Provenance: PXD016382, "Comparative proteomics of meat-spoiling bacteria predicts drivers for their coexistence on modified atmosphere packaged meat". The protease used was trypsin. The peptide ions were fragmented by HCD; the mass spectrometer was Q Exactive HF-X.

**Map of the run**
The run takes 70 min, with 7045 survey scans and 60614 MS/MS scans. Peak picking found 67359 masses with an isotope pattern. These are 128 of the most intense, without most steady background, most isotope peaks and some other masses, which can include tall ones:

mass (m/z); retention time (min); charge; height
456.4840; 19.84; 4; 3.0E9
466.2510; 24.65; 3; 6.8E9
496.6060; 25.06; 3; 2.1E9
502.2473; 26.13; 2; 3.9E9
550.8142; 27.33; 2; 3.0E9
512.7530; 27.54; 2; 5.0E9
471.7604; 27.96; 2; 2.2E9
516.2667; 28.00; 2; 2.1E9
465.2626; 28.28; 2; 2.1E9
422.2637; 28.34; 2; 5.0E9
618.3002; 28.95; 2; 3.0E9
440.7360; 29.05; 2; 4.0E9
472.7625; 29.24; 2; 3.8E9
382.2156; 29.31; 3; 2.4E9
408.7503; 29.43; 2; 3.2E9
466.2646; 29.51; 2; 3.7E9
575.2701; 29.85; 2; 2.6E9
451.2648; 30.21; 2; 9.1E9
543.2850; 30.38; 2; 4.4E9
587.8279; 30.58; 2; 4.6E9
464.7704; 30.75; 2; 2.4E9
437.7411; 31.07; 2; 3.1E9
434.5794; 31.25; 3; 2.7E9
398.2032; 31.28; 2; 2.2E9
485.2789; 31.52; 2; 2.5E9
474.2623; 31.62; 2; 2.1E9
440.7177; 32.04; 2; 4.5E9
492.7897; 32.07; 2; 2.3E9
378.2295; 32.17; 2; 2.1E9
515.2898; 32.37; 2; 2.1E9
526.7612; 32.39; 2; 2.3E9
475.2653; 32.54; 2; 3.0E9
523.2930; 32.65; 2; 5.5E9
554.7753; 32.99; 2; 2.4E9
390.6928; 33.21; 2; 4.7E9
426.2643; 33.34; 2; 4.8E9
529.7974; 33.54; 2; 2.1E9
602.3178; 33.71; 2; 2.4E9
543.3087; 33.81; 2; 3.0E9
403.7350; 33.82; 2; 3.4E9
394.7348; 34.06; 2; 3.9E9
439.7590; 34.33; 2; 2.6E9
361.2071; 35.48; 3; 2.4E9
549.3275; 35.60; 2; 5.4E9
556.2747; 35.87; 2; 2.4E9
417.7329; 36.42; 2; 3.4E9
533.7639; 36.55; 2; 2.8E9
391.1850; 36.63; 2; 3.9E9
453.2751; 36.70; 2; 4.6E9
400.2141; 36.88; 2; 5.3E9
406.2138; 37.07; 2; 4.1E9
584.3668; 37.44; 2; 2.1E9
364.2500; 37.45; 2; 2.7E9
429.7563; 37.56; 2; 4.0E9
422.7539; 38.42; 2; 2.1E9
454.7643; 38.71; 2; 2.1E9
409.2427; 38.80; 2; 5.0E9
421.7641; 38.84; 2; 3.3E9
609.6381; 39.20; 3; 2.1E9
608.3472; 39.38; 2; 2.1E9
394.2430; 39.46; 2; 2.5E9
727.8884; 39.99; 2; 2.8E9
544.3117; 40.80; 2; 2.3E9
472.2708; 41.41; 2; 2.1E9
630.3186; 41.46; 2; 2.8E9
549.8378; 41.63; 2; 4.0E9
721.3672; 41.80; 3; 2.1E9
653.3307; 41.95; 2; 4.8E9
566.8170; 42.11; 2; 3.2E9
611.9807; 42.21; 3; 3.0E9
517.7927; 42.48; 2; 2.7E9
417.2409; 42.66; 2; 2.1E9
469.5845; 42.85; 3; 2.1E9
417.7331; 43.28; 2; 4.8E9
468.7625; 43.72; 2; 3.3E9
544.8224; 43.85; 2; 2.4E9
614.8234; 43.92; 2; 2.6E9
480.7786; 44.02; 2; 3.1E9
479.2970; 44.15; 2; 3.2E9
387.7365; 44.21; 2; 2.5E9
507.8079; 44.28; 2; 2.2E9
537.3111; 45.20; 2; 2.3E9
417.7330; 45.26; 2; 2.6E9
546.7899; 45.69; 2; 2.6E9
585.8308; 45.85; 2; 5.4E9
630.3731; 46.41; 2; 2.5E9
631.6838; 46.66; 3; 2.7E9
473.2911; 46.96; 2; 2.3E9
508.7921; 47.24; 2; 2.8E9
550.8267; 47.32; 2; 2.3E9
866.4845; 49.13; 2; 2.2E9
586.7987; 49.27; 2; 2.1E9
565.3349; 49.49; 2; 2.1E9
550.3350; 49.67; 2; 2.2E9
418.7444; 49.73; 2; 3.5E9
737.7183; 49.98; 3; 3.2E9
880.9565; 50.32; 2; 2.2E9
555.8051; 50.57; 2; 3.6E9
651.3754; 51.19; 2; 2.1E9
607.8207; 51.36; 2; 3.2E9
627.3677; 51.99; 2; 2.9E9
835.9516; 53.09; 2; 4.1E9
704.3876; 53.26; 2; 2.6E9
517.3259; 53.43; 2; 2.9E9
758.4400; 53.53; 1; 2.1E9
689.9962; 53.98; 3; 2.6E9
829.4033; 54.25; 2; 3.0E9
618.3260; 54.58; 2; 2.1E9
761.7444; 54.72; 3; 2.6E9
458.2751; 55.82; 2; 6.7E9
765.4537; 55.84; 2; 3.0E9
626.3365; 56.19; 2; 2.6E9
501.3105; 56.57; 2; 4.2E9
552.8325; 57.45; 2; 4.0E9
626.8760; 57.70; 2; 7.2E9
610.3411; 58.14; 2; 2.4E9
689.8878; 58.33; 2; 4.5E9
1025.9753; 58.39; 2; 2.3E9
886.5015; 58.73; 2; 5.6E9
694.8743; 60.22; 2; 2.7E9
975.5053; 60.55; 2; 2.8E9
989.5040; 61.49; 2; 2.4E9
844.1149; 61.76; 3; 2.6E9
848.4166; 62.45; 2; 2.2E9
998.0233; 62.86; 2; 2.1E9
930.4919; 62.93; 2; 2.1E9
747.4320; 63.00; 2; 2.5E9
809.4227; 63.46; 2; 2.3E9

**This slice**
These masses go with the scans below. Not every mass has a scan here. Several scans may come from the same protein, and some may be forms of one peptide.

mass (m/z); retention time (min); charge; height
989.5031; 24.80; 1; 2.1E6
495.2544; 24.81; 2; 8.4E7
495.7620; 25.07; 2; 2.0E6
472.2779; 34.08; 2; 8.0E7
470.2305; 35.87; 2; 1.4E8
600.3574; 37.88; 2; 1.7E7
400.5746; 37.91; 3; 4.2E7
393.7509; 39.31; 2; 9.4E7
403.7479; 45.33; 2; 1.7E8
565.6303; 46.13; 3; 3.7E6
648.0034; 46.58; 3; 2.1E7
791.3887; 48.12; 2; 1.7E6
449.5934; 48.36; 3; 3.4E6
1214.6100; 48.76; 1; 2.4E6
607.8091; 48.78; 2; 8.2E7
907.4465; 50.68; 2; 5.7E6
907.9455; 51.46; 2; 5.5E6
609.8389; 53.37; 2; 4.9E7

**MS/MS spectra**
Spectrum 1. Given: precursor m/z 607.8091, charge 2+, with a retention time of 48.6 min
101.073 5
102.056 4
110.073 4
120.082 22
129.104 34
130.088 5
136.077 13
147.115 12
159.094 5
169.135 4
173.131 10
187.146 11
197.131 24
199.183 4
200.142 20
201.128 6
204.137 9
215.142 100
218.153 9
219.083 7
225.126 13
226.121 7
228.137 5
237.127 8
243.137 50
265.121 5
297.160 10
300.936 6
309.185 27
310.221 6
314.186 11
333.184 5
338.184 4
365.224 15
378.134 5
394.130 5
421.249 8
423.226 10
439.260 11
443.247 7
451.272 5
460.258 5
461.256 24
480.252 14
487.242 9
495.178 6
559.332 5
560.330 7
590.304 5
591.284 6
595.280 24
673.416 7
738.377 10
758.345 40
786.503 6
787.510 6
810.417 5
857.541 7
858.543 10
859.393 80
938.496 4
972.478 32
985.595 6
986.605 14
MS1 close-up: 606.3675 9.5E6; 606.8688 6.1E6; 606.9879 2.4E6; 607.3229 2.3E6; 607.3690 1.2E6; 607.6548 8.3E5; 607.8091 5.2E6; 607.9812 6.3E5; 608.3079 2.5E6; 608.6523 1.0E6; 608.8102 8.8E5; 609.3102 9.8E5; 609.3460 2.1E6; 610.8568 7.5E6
Best match: ELITYDDFAK, 99%
Protein: Methionine--tRNA ligase (metG, A0A9Q3XSQ8)
Identified fragments: [(102.056, "a1"), (120.082, "imm(F)"), (129.104, "y1-H2O"), (130.088, "y1-NH3"), (136.077, "imm(Y)"), (147.115, "y1"), (200.142, "y2-H2O"), (201.128, "y2-NH3"), (215.142, "a2"), (218.153, "y2"), (225.126, "b2-H2O"), (237.127, "int(TY-CO)"), (243.137, "b2"), (265.121, "int(TY)"), (365.224, "y3"), (378.134, "int(DDF)"), (394.130, "int(YDD)"), (439.260, "b4-H2O"), (480.252, "y4"), (495.178, "int(TYDD)"), (595.280, "y5"), (758.345, "y6"), (859.393, "y7"), (972.478, "y8")]
Probably co-isolated: LSHISTGGGASLEYLEGK [z=3] - y2 204.137, b3 338.184, b4 451.272, y6 738.377, b9 810.417, y8 938.496

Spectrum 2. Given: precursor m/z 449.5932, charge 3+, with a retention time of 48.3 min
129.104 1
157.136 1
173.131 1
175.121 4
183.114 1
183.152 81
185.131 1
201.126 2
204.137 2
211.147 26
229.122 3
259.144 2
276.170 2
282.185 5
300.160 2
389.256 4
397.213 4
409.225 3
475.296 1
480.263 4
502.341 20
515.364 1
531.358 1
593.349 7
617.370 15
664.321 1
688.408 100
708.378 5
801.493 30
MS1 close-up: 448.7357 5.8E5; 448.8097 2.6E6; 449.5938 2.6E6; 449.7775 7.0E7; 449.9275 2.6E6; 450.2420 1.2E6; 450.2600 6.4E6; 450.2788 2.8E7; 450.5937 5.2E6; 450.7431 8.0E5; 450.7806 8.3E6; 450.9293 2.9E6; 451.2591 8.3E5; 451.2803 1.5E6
Best match: KWYADPAVLVGK, 75% or PVNYADIAILTR with an M+1 precursor, 15%
Protein: Methionine--tRNA ligase (metG, A0A9Q3XSQ8), if the peptide is right
Identified fragments under the best match: [(204.137, "y2"), (515.364, "y5"), (664.321, "b5")]

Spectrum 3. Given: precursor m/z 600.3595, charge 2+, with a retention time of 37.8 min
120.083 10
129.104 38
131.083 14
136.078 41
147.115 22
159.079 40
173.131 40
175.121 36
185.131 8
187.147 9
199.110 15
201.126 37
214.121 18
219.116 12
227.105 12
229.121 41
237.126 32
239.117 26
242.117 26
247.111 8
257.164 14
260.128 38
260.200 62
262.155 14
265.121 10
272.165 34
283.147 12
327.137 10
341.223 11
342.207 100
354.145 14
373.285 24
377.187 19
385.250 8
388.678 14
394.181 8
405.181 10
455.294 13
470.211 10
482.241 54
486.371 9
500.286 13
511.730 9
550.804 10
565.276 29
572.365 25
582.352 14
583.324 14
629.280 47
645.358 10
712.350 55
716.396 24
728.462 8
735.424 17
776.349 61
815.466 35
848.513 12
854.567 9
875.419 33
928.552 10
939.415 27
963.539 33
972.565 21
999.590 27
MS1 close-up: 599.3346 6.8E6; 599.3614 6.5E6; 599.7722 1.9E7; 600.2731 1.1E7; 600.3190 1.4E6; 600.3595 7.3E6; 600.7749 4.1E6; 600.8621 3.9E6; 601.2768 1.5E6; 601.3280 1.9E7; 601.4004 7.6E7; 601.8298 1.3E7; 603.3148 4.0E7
Best match: TVAIVANMKPR, 99%
Protein: Methionine--tRNA ligase (metG, A0A9Q3XSQ8)
Identified fragments: [(173.131, "a2"), (175.121, "y1"), (201.126, "b2"), (272.165, "b3"), (385.250, "b4"), (645.358, "y5"), (716.396, "y6"), (815.466, "y7"), (928.552, "y8"), (999.590, "y9")]
Probably co-isolated: TGTYFM[Oxidation]GYSR [z=2] - b2 159.079, b3 260.128, y2 262.155, y4 482.241, y5 629.280, y6 776.349, y7 939.415

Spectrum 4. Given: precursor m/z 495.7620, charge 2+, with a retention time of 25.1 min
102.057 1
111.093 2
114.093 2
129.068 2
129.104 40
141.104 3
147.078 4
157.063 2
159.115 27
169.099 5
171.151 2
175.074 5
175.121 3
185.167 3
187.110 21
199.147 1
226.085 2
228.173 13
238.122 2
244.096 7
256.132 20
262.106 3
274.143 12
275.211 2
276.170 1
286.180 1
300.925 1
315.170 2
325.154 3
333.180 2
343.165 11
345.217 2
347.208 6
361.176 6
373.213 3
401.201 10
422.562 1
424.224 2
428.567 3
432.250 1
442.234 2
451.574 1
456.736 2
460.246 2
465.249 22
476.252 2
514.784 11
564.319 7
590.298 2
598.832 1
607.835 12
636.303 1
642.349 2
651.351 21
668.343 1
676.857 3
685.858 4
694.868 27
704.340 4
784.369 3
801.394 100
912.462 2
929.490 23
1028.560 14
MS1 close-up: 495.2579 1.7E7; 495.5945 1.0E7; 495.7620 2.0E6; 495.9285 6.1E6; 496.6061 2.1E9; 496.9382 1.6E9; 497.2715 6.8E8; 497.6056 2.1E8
Best match: no reliable match

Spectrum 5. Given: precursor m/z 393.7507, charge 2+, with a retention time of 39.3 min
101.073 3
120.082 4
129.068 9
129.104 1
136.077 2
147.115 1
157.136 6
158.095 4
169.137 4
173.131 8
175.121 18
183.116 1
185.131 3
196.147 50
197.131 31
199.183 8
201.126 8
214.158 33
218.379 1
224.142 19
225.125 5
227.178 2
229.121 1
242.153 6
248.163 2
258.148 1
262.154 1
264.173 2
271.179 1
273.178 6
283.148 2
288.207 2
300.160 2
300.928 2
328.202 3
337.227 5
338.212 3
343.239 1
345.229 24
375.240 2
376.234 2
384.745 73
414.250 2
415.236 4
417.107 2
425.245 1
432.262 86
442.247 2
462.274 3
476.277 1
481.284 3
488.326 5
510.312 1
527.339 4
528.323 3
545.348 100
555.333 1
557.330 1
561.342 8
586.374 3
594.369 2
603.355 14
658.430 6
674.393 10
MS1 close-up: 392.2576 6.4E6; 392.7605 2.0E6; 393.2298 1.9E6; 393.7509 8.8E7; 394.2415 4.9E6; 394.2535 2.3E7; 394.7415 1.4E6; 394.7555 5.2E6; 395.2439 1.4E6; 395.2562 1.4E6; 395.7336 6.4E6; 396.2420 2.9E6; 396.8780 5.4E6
Best match: QILSGIR, 99%
Protein: Methionine--tRNA ligase (metG, A0A9Q3XSQ8)
Identified fragments: [(101.073, "a1"), (158.095, "y1-NH3"), (173.131, "int(LS-CO)"), (175.121, "y1"), (183.116, "int(LS-H2O)"), (199.183, "int(IL-CO)"), (201.126, "int(LS)"), (214.158, "a2"), (224.142, "b2-H2O"), (225.125, "b2-NH3"), (227.178, "int(IL)"), (242.153, "b2"), (258.148, "int(LSG)"), (264.173, "y5-H2O²⁺"), (271.179, "y2-NH3"), (273.178, "y5²⁺"), (288.207, "y2"), (328.202, "y3-NH3"), (337.227, "b3-H2O"), (338.212, "b3-NH3"), (345.229, "y3"), (384.745, "precursor-H2O²⁺"), (414.250, "y4-H2O"), (415.236, "y4-NH3"), (425.245, "b4-NH3"), (432.262, "y4"), (481.284, "b5-H2O"), (527.339, "y5-H2O"), (528.323, "y5-NH3"), (545.348, "y5"), (594.369, "b6-H2O"), (658.430, "y6")]
Probably co-isolated: IADLISR [z=2] - b2 185.131, y2 262.154, b3 300.160, y3 375.240, y4 488.326, y5 603.355, y6 674.393

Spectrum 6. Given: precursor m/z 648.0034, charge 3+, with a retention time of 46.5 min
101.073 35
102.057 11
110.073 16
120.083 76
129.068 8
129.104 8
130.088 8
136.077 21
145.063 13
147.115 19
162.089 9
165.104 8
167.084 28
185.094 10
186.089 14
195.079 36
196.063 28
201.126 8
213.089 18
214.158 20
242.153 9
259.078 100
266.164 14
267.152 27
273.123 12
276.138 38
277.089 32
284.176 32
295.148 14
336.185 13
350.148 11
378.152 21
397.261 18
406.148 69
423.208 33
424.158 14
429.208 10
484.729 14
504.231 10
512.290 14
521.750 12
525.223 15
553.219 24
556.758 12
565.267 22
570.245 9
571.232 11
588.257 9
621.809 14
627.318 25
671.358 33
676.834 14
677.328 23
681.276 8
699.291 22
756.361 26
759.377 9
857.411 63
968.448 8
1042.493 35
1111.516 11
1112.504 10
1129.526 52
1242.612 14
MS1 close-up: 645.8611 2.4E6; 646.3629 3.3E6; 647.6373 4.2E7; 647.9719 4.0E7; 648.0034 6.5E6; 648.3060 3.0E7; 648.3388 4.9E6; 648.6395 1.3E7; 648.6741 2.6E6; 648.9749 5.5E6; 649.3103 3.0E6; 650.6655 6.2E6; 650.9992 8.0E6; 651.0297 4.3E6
Best match: KIYEQLGFEYPENGVR, 60%
Protein: Methionine--tRNA ligase (metG, A0A9Q3XSQ8), if the peptide is right
Identified fragments: [(102.057, "imm(E)"), (120.083, "imm(F)"), (136.077, "imm(Y)"), (627.318, "b10-H2O²⁺"), (671.358, "y6")]

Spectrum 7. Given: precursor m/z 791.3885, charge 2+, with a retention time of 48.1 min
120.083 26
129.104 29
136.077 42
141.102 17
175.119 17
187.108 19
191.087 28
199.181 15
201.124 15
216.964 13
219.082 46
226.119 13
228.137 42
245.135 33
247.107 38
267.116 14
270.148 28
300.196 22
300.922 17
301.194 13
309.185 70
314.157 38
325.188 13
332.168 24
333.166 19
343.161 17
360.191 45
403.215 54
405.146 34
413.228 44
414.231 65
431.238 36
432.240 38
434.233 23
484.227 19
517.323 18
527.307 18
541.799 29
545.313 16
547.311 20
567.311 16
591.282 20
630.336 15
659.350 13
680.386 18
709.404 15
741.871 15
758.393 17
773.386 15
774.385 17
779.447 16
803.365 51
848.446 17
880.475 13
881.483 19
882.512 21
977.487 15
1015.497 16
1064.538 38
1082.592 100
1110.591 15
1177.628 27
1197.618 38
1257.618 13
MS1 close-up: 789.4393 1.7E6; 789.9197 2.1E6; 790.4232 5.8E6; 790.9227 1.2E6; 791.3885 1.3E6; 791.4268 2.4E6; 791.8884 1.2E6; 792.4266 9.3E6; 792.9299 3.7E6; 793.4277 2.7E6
Best match: M[Oxidation]AGELSEGMILSAEK, 90%
Protein: Methionine--tRNA ligase (metG, A0A9Q3XSQ8)
Identified fragments: [(129.104, "y1-H2O"), (191.087, "a2"), (219.082, "b2"), (405.146, "b4"), (434.233, "y4"), (547.311, "y5"), (848.446, "y8"), (977.487, "y9"), (1064.538, "y10"), (1177.628, "y11")]

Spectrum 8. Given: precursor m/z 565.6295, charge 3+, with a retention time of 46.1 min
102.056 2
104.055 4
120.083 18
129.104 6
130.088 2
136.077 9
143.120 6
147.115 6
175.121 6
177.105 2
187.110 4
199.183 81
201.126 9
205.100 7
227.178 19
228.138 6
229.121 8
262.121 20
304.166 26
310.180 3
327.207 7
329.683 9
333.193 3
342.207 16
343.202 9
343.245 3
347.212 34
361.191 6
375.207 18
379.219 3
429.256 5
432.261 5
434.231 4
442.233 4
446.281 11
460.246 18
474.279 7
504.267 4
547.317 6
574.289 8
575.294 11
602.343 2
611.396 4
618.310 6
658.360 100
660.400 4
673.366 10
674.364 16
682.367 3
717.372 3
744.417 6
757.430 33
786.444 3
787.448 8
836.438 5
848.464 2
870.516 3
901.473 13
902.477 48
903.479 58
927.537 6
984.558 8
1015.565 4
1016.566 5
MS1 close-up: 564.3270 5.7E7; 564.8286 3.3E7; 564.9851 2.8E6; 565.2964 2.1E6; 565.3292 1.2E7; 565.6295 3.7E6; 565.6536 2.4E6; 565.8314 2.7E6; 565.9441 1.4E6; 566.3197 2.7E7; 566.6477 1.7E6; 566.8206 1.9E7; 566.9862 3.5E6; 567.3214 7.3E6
Best match: KMAGELSEGMILSAEK with an M+1 precursor, 80%
Protein: Methionine--tRNA ligase (metG, A0A9Q3XSQ8), if the peptide is right
Identified fragments: [(102.056, "imm(E)"), (104.055, "imm(M)"), (129.104, "y1-H2O"), (130.088, "y1-NH3"), (147.115, "y1"), (434.231, "y4"), (547.317, "y5"), (574.289, "b11²⁺"), (660.400, "y6"), (717.372, "b7"), (848.464, "y8")]

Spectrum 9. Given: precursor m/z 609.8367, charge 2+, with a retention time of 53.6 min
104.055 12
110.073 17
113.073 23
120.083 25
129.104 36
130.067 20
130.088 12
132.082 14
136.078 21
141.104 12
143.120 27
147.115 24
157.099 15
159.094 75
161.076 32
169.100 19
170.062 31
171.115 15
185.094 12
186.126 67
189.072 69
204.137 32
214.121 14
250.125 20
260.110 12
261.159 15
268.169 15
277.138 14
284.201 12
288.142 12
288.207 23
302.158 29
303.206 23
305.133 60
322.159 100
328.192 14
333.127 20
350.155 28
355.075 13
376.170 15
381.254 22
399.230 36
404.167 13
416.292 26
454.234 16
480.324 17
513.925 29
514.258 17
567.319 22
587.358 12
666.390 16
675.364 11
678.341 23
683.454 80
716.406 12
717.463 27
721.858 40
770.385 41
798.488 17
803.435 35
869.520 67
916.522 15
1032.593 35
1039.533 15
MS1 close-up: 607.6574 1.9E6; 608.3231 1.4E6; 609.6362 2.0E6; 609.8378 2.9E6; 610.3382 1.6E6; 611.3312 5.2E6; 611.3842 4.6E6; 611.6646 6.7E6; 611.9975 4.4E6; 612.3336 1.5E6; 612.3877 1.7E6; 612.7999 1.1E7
Best match: WYADPAVLVGK, 99%
Protein: Methionine--tRNA ligase (metG, A0A9Q3XSQ8)
Identified fragments: [(129.104, "y1-H2O"), (130.088, "y1-NH3"), (136.078, "imm(Y)"), (147.115, "y1"), (159.094, "imm(W)"), (186.126, "y2-H2O"), (204.137, "y2"), (268.169, "int(PAV)"), (284.201, "int(AVL)"), (303.206, "y3"), (322.159, "a2"), (350.155, "b2"), (381.254, "int(PAVL)"), (416.292, "y4"), (480.324, "int(PAVLV)"), (683.454, "y7"), (798.488, "y8"), (869.520, "y9"), (1032.593, "y10")]

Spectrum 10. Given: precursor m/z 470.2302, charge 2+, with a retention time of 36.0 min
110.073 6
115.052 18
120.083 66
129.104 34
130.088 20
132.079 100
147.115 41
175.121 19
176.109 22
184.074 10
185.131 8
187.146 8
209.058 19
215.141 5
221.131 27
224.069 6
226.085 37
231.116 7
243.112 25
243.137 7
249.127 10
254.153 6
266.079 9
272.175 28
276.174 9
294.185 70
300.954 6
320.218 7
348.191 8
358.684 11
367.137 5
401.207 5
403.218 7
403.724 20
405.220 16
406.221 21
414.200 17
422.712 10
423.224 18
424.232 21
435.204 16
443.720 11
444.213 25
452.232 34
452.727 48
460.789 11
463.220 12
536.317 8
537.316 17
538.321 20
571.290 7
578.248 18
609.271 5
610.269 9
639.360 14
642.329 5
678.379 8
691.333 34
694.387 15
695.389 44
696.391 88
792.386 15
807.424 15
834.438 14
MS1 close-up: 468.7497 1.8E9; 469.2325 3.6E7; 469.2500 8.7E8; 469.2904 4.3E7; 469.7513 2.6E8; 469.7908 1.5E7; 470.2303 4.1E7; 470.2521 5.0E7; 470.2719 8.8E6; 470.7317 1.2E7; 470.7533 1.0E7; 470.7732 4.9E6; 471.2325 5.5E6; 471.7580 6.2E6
Best match: FTLDDGSGK, 99%
Protein: Methionine--tRNA ligase (metG, A0A9Q3XSQ8)
Identified fragments: [(120.083, "imm(F)"), (129.104, "y1-H2O"), (130.088, "y1-NH3"), (147.115, "y1"), (221.131, "a2"), (231.116, "b2-H2O"), (249.127, "b2"), (348.191, "y4"), (463.220, "y5"), (578.248, "y6"), (691.333, "y7"), (792.386, "y8")]

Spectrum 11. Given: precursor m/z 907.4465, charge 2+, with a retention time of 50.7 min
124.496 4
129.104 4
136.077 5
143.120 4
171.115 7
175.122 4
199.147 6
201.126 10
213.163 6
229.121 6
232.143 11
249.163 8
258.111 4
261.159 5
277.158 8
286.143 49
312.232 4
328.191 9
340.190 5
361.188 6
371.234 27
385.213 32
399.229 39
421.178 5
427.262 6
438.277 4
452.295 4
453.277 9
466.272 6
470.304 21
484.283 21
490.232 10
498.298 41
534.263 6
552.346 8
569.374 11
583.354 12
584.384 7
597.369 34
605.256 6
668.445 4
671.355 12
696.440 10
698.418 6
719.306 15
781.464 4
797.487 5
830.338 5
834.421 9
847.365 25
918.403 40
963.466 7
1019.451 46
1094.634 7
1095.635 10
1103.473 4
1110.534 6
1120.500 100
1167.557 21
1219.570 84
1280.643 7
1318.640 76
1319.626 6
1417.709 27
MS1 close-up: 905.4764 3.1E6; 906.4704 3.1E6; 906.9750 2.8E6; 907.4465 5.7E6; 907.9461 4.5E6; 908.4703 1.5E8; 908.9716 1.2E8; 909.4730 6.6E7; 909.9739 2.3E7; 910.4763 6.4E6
Best match: IYEQLGFEYPENGVR, 90%
Protein: Methionine--tRNA ligase (metG, A0A9Q3XSQ8)
Identified fragments: [(136.077, "imm(Y)"), (175.122, "y1"), (249.163, "a2"), (277.158, "b2"), (534.263, "b4"), (671.355, "y6"), (834.421, "y7"), (963.466, "y8"), (1110.534, "y9"), (1167.557, "y10"), (1280.643, "y11")]

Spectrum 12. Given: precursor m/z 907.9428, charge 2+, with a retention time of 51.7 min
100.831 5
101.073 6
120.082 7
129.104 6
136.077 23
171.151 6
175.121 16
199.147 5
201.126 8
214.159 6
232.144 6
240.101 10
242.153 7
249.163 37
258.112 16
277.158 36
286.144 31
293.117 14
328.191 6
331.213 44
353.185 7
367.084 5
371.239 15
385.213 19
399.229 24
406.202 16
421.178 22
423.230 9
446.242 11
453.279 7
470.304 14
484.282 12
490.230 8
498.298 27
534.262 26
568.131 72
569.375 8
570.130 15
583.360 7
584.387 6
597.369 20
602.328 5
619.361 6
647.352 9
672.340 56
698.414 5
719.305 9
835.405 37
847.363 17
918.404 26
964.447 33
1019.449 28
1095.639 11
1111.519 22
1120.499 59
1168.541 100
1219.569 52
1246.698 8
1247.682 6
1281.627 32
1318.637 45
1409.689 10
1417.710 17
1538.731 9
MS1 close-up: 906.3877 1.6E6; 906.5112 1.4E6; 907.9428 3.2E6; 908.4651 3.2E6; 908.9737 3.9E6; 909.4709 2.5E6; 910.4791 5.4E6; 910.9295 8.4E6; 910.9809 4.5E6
Relative to scan 11, this peptide measures about 0.99 Da heavier. Recurring here: that scan's b2, b4 and y1. Moved by the same mass: that scan's y6 to 672.340, y7 to 835.405, y8 to 964.447, y9 to 1111.519, y10 to 1168.541.
Best match: IYEQLGFEYPEN[Deamidated]GVR, 99%
Protein: Methionine--tRNA ligase (metG, A0A9Q3XSQ8)
Identified fragments: [(101.073, "imm(Q)"), (120.082, "imm(F)"), (136.077, "imm(Y)"), (175.121, "y1"), (214.159, "int(QL-CO)"), (240.101, "int(EQ-H2O)"), (242.153, "int(QL)"), (249.163, "a2"), (258.112, "int(EQ)"), (277.158, "b2"), (293.117, "int(YE)"), (331.213, "y3"), (406.202, "b3"), (421.178, "int(YEQ)"), (446.242, "y4"), (534.262, "b4"), (647.352, "b5"), (672.340, "y6"), (835.405, "y7"), (964.447, "y8"), (1111.519, "y9"), (1168.541, "y10"), (1281.627, "y11"), (1409.689, "y12"), (1538.731, "y13")]

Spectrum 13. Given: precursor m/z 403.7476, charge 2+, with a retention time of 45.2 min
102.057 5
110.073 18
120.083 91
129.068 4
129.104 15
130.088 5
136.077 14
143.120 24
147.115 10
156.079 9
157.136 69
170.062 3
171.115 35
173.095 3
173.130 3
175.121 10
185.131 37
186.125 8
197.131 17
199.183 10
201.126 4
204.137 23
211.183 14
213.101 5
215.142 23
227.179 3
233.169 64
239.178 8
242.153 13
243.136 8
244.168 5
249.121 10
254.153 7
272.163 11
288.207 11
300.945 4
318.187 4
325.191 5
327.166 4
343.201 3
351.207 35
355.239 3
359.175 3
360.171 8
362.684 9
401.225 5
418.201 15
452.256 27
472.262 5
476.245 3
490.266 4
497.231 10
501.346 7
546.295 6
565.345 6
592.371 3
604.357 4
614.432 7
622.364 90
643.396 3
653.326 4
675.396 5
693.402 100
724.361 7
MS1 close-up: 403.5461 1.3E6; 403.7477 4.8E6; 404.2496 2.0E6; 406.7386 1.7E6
Best match: IAGLTFGK, 99%
Protein: Methionine--tRNA ligase (metG, A0A9Q3XSQ8)
Identified fragments: [(120.083, "imm(F)"), (129.068, "int(AG)"), (129.104, "y1-H2O"), (130.088, "y1-NH3"), (143.120, "int(GL-CO)"), (147.115, "y1"), (157.136, "a2"), (171.115, "int(GL)"), (185.131, "b2"), (186.125, "y2-H2O"), (197.131, "int(LT-H2O)"), (204.137, "y2"), (215.142, "int(LT)"), (242.153, "b3"), (254.153, "int(GLT-H2O)"), (272.163, "int(GLT)"), (343.201, "int(AGLT)"), (351.207, "y3"), (355.239, "b4"), (452.256, "y4"), (565.345, "y5"), (604.357, "y6-H2O"), (622.364, "y6"), (675.396, "y7-H2O"), (693.402, "y7")]

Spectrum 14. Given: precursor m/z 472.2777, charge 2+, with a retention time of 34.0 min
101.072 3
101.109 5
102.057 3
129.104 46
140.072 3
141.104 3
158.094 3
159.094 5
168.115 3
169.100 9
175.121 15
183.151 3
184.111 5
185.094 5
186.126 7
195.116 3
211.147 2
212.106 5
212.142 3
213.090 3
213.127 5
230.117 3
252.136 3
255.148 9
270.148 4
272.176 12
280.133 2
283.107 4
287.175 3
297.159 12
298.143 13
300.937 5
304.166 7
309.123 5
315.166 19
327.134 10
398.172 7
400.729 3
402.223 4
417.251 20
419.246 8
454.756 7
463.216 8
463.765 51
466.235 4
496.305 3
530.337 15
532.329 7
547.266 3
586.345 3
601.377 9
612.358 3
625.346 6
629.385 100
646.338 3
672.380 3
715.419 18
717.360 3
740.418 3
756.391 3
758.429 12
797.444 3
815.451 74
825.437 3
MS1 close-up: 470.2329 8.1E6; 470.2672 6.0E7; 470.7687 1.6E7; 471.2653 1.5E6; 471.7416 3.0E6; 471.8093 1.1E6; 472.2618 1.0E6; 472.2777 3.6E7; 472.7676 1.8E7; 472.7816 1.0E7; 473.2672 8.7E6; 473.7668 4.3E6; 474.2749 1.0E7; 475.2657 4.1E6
Best match: KGEPIFPR, 99%
Protein: Methionine--tRNA ligase (metG, A0A9Q3XSQ8)
Identified fragments: [(101.109, "a1"), (102.057, "imm(E)"), (158.094, "y1-NH3"), (168.115, "b2-H2O"), (169.100, "b2-NH3"), (175.121, "y1"), (183.151, "int(PI-CO)"), (186.126, "b2"), (211.147, "int(PI)"), (255.148, "y2-NH3"), (272.176, "y2"), (287.175, "a3"), (297.159, "b3-H2O"), (298.143, "b3-NH3"), (402.223, "y3-NH3"), (419.246, "y3"), (463.765, "precursor-NH3²⁺"), (532.329, "y4"), (612.358, "y5-NH3"), (629.385, "y5"), (672.380, "b6"), (740.418, "y6-H2O"), (758.429, "y6"), (797.444, "y7-H2O"), (815.451, "y7")]
Probably co-isolated: QTNALLER [z=2] - b2 230.117, y2 304.166, y3 417.251, y4 530.337, y5 601.377, y6 715.419

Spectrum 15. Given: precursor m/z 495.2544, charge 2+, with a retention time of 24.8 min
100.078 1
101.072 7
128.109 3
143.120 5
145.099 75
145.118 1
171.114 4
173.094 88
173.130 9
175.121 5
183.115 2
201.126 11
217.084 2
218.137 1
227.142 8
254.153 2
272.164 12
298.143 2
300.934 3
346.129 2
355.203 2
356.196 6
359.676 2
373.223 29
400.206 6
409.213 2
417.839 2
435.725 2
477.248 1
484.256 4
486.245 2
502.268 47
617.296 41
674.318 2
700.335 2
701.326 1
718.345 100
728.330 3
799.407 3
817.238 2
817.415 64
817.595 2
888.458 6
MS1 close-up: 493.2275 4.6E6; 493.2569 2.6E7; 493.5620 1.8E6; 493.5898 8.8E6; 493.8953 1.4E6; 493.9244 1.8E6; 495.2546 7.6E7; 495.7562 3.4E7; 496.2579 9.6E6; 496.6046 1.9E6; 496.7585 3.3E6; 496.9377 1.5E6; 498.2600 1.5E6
Best match: TAVTDEPTR, 99%
Protein: Methionine--tRNA ligase (metG, A0A9Q3XSQ8)
Identified fragments: [(143.120, "int(AV-CO)"), (145.099, "a2"), (171.114, "int(AV)"), (173.094, "b2"), (173.130, "int(VT-CO)"), (175.121, "y1"), (183.115, "int(VT-H2O)"), (201.126, "int(VT)"), (217.084, "int(TD)"), (254.153, "b3-H2O"), (272.164, "b3"), (346.129, "int(TDE)"), (355.203, "b4-H2O"), (356.196, "y3-NH3"), (359.676, "y6²⁺"), (373.223, "y3"), (400.206, "y7-H2O²⁺"), (409.213, "y7²⁺"), (435.725, "y8-H2O²⁺"), (484.256, "y4-H2O"), (486.245, "precursor-H2O²⁺"), (502.268, "y4"), (617.296, "y5"), (700.335, "y6-H2O"), (718.345, "y6"), (799.407, "y7-H2O"), (817.415, "y7"), (888.458, "y8")]

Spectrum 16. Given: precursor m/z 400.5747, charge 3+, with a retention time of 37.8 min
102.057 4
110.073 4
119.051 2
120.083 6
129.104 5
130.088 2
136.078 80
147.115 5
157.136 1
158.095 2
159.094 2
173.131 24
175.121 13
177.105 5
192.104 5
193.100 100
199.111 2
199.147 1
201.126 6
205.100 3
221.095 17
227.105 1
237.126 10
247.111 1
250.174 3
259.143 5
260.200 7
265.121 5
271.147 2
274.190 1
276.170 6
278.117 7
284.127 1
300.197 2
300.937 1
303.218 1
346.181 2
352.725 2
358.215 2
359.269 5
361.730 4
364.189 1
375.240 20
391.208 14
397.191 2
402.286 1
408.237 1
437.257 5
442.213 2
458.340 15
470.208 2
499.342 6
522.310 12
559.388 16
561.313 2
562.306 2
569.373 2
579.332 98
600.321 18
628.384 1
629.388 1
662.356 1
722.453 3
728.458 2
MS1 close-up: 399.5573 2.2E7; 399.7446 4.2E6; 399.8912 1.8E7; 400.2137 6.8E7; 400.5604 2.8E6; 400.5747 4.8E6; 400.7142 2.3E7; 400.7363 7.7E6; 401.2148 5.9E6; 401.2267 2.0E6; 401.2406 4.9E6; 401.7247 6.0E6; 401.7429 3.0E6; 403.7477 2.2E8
Best match: TVAIVANMKPR, 90%
Protein: Methionine--tRNA ligase (metG, A0A9Q3XSQ8)
Identified fragments: [(158.095, "y1-NH3"), (173.131, "a2"), (175.121, "y1"), (201.126, "b2"), (408.237, "y7²⁺")]

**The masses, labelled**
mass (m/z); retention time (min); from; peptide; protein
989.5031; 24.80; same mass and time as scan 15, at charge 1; TAVTDEPTR; metG
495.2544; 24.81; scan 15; TAVTDEPTR; metG
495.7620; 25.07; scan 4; unknown; -
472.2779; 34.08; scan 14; KGEPIFPR; metG
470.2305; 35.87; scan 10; FTLDDGSGK; metG
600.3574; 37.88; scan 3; TVAIVANMKPR; metG
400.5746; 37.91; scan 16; TVAIVANMKPR; metG
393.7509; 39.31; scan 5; QILSGIR; metG
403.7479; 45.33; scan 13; IAGLTFGK; metG
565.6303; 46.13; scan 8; KMAGELSEGMILSAEK with an M+1 precursor (uncertain); metG, if the peptide is right
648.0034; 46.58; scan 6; KIYEQLGFEYPENGVR (uncertain); metG, if the peptide is right
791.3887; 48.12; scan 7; M[Oxidation]AGELSEGMILSAEK; metG
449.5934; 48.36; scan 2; KWYADPAVLVGK (uncertain); metG, if the peptide is right
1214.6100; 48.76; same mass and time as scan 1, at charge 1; ELITYDDFAK; metG
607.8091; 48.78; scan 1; ELITYDDFAK; metG
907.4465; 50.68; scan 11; IYEQLGFEYPENGVR; metG
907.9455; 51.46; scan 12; IYEQLGFEYPEN[Deamidated]GVR; metG
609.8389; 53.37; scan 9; WYADPAVLVGK; metG

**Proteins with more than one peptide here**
- Scans 1, 3, 5, 7, 9, 10, 11, 12, 13, 14, 15 and 16: 10 peptides of Methionine--tRNA ligase (metG, A0A9Q3XSQ8). These scans cover residues 515-537, 547-554, 586-604, 627-635, 638-644, 646-667 and 669-683 of its 703 residues. Scans 2, 6 and 8 may belong here too.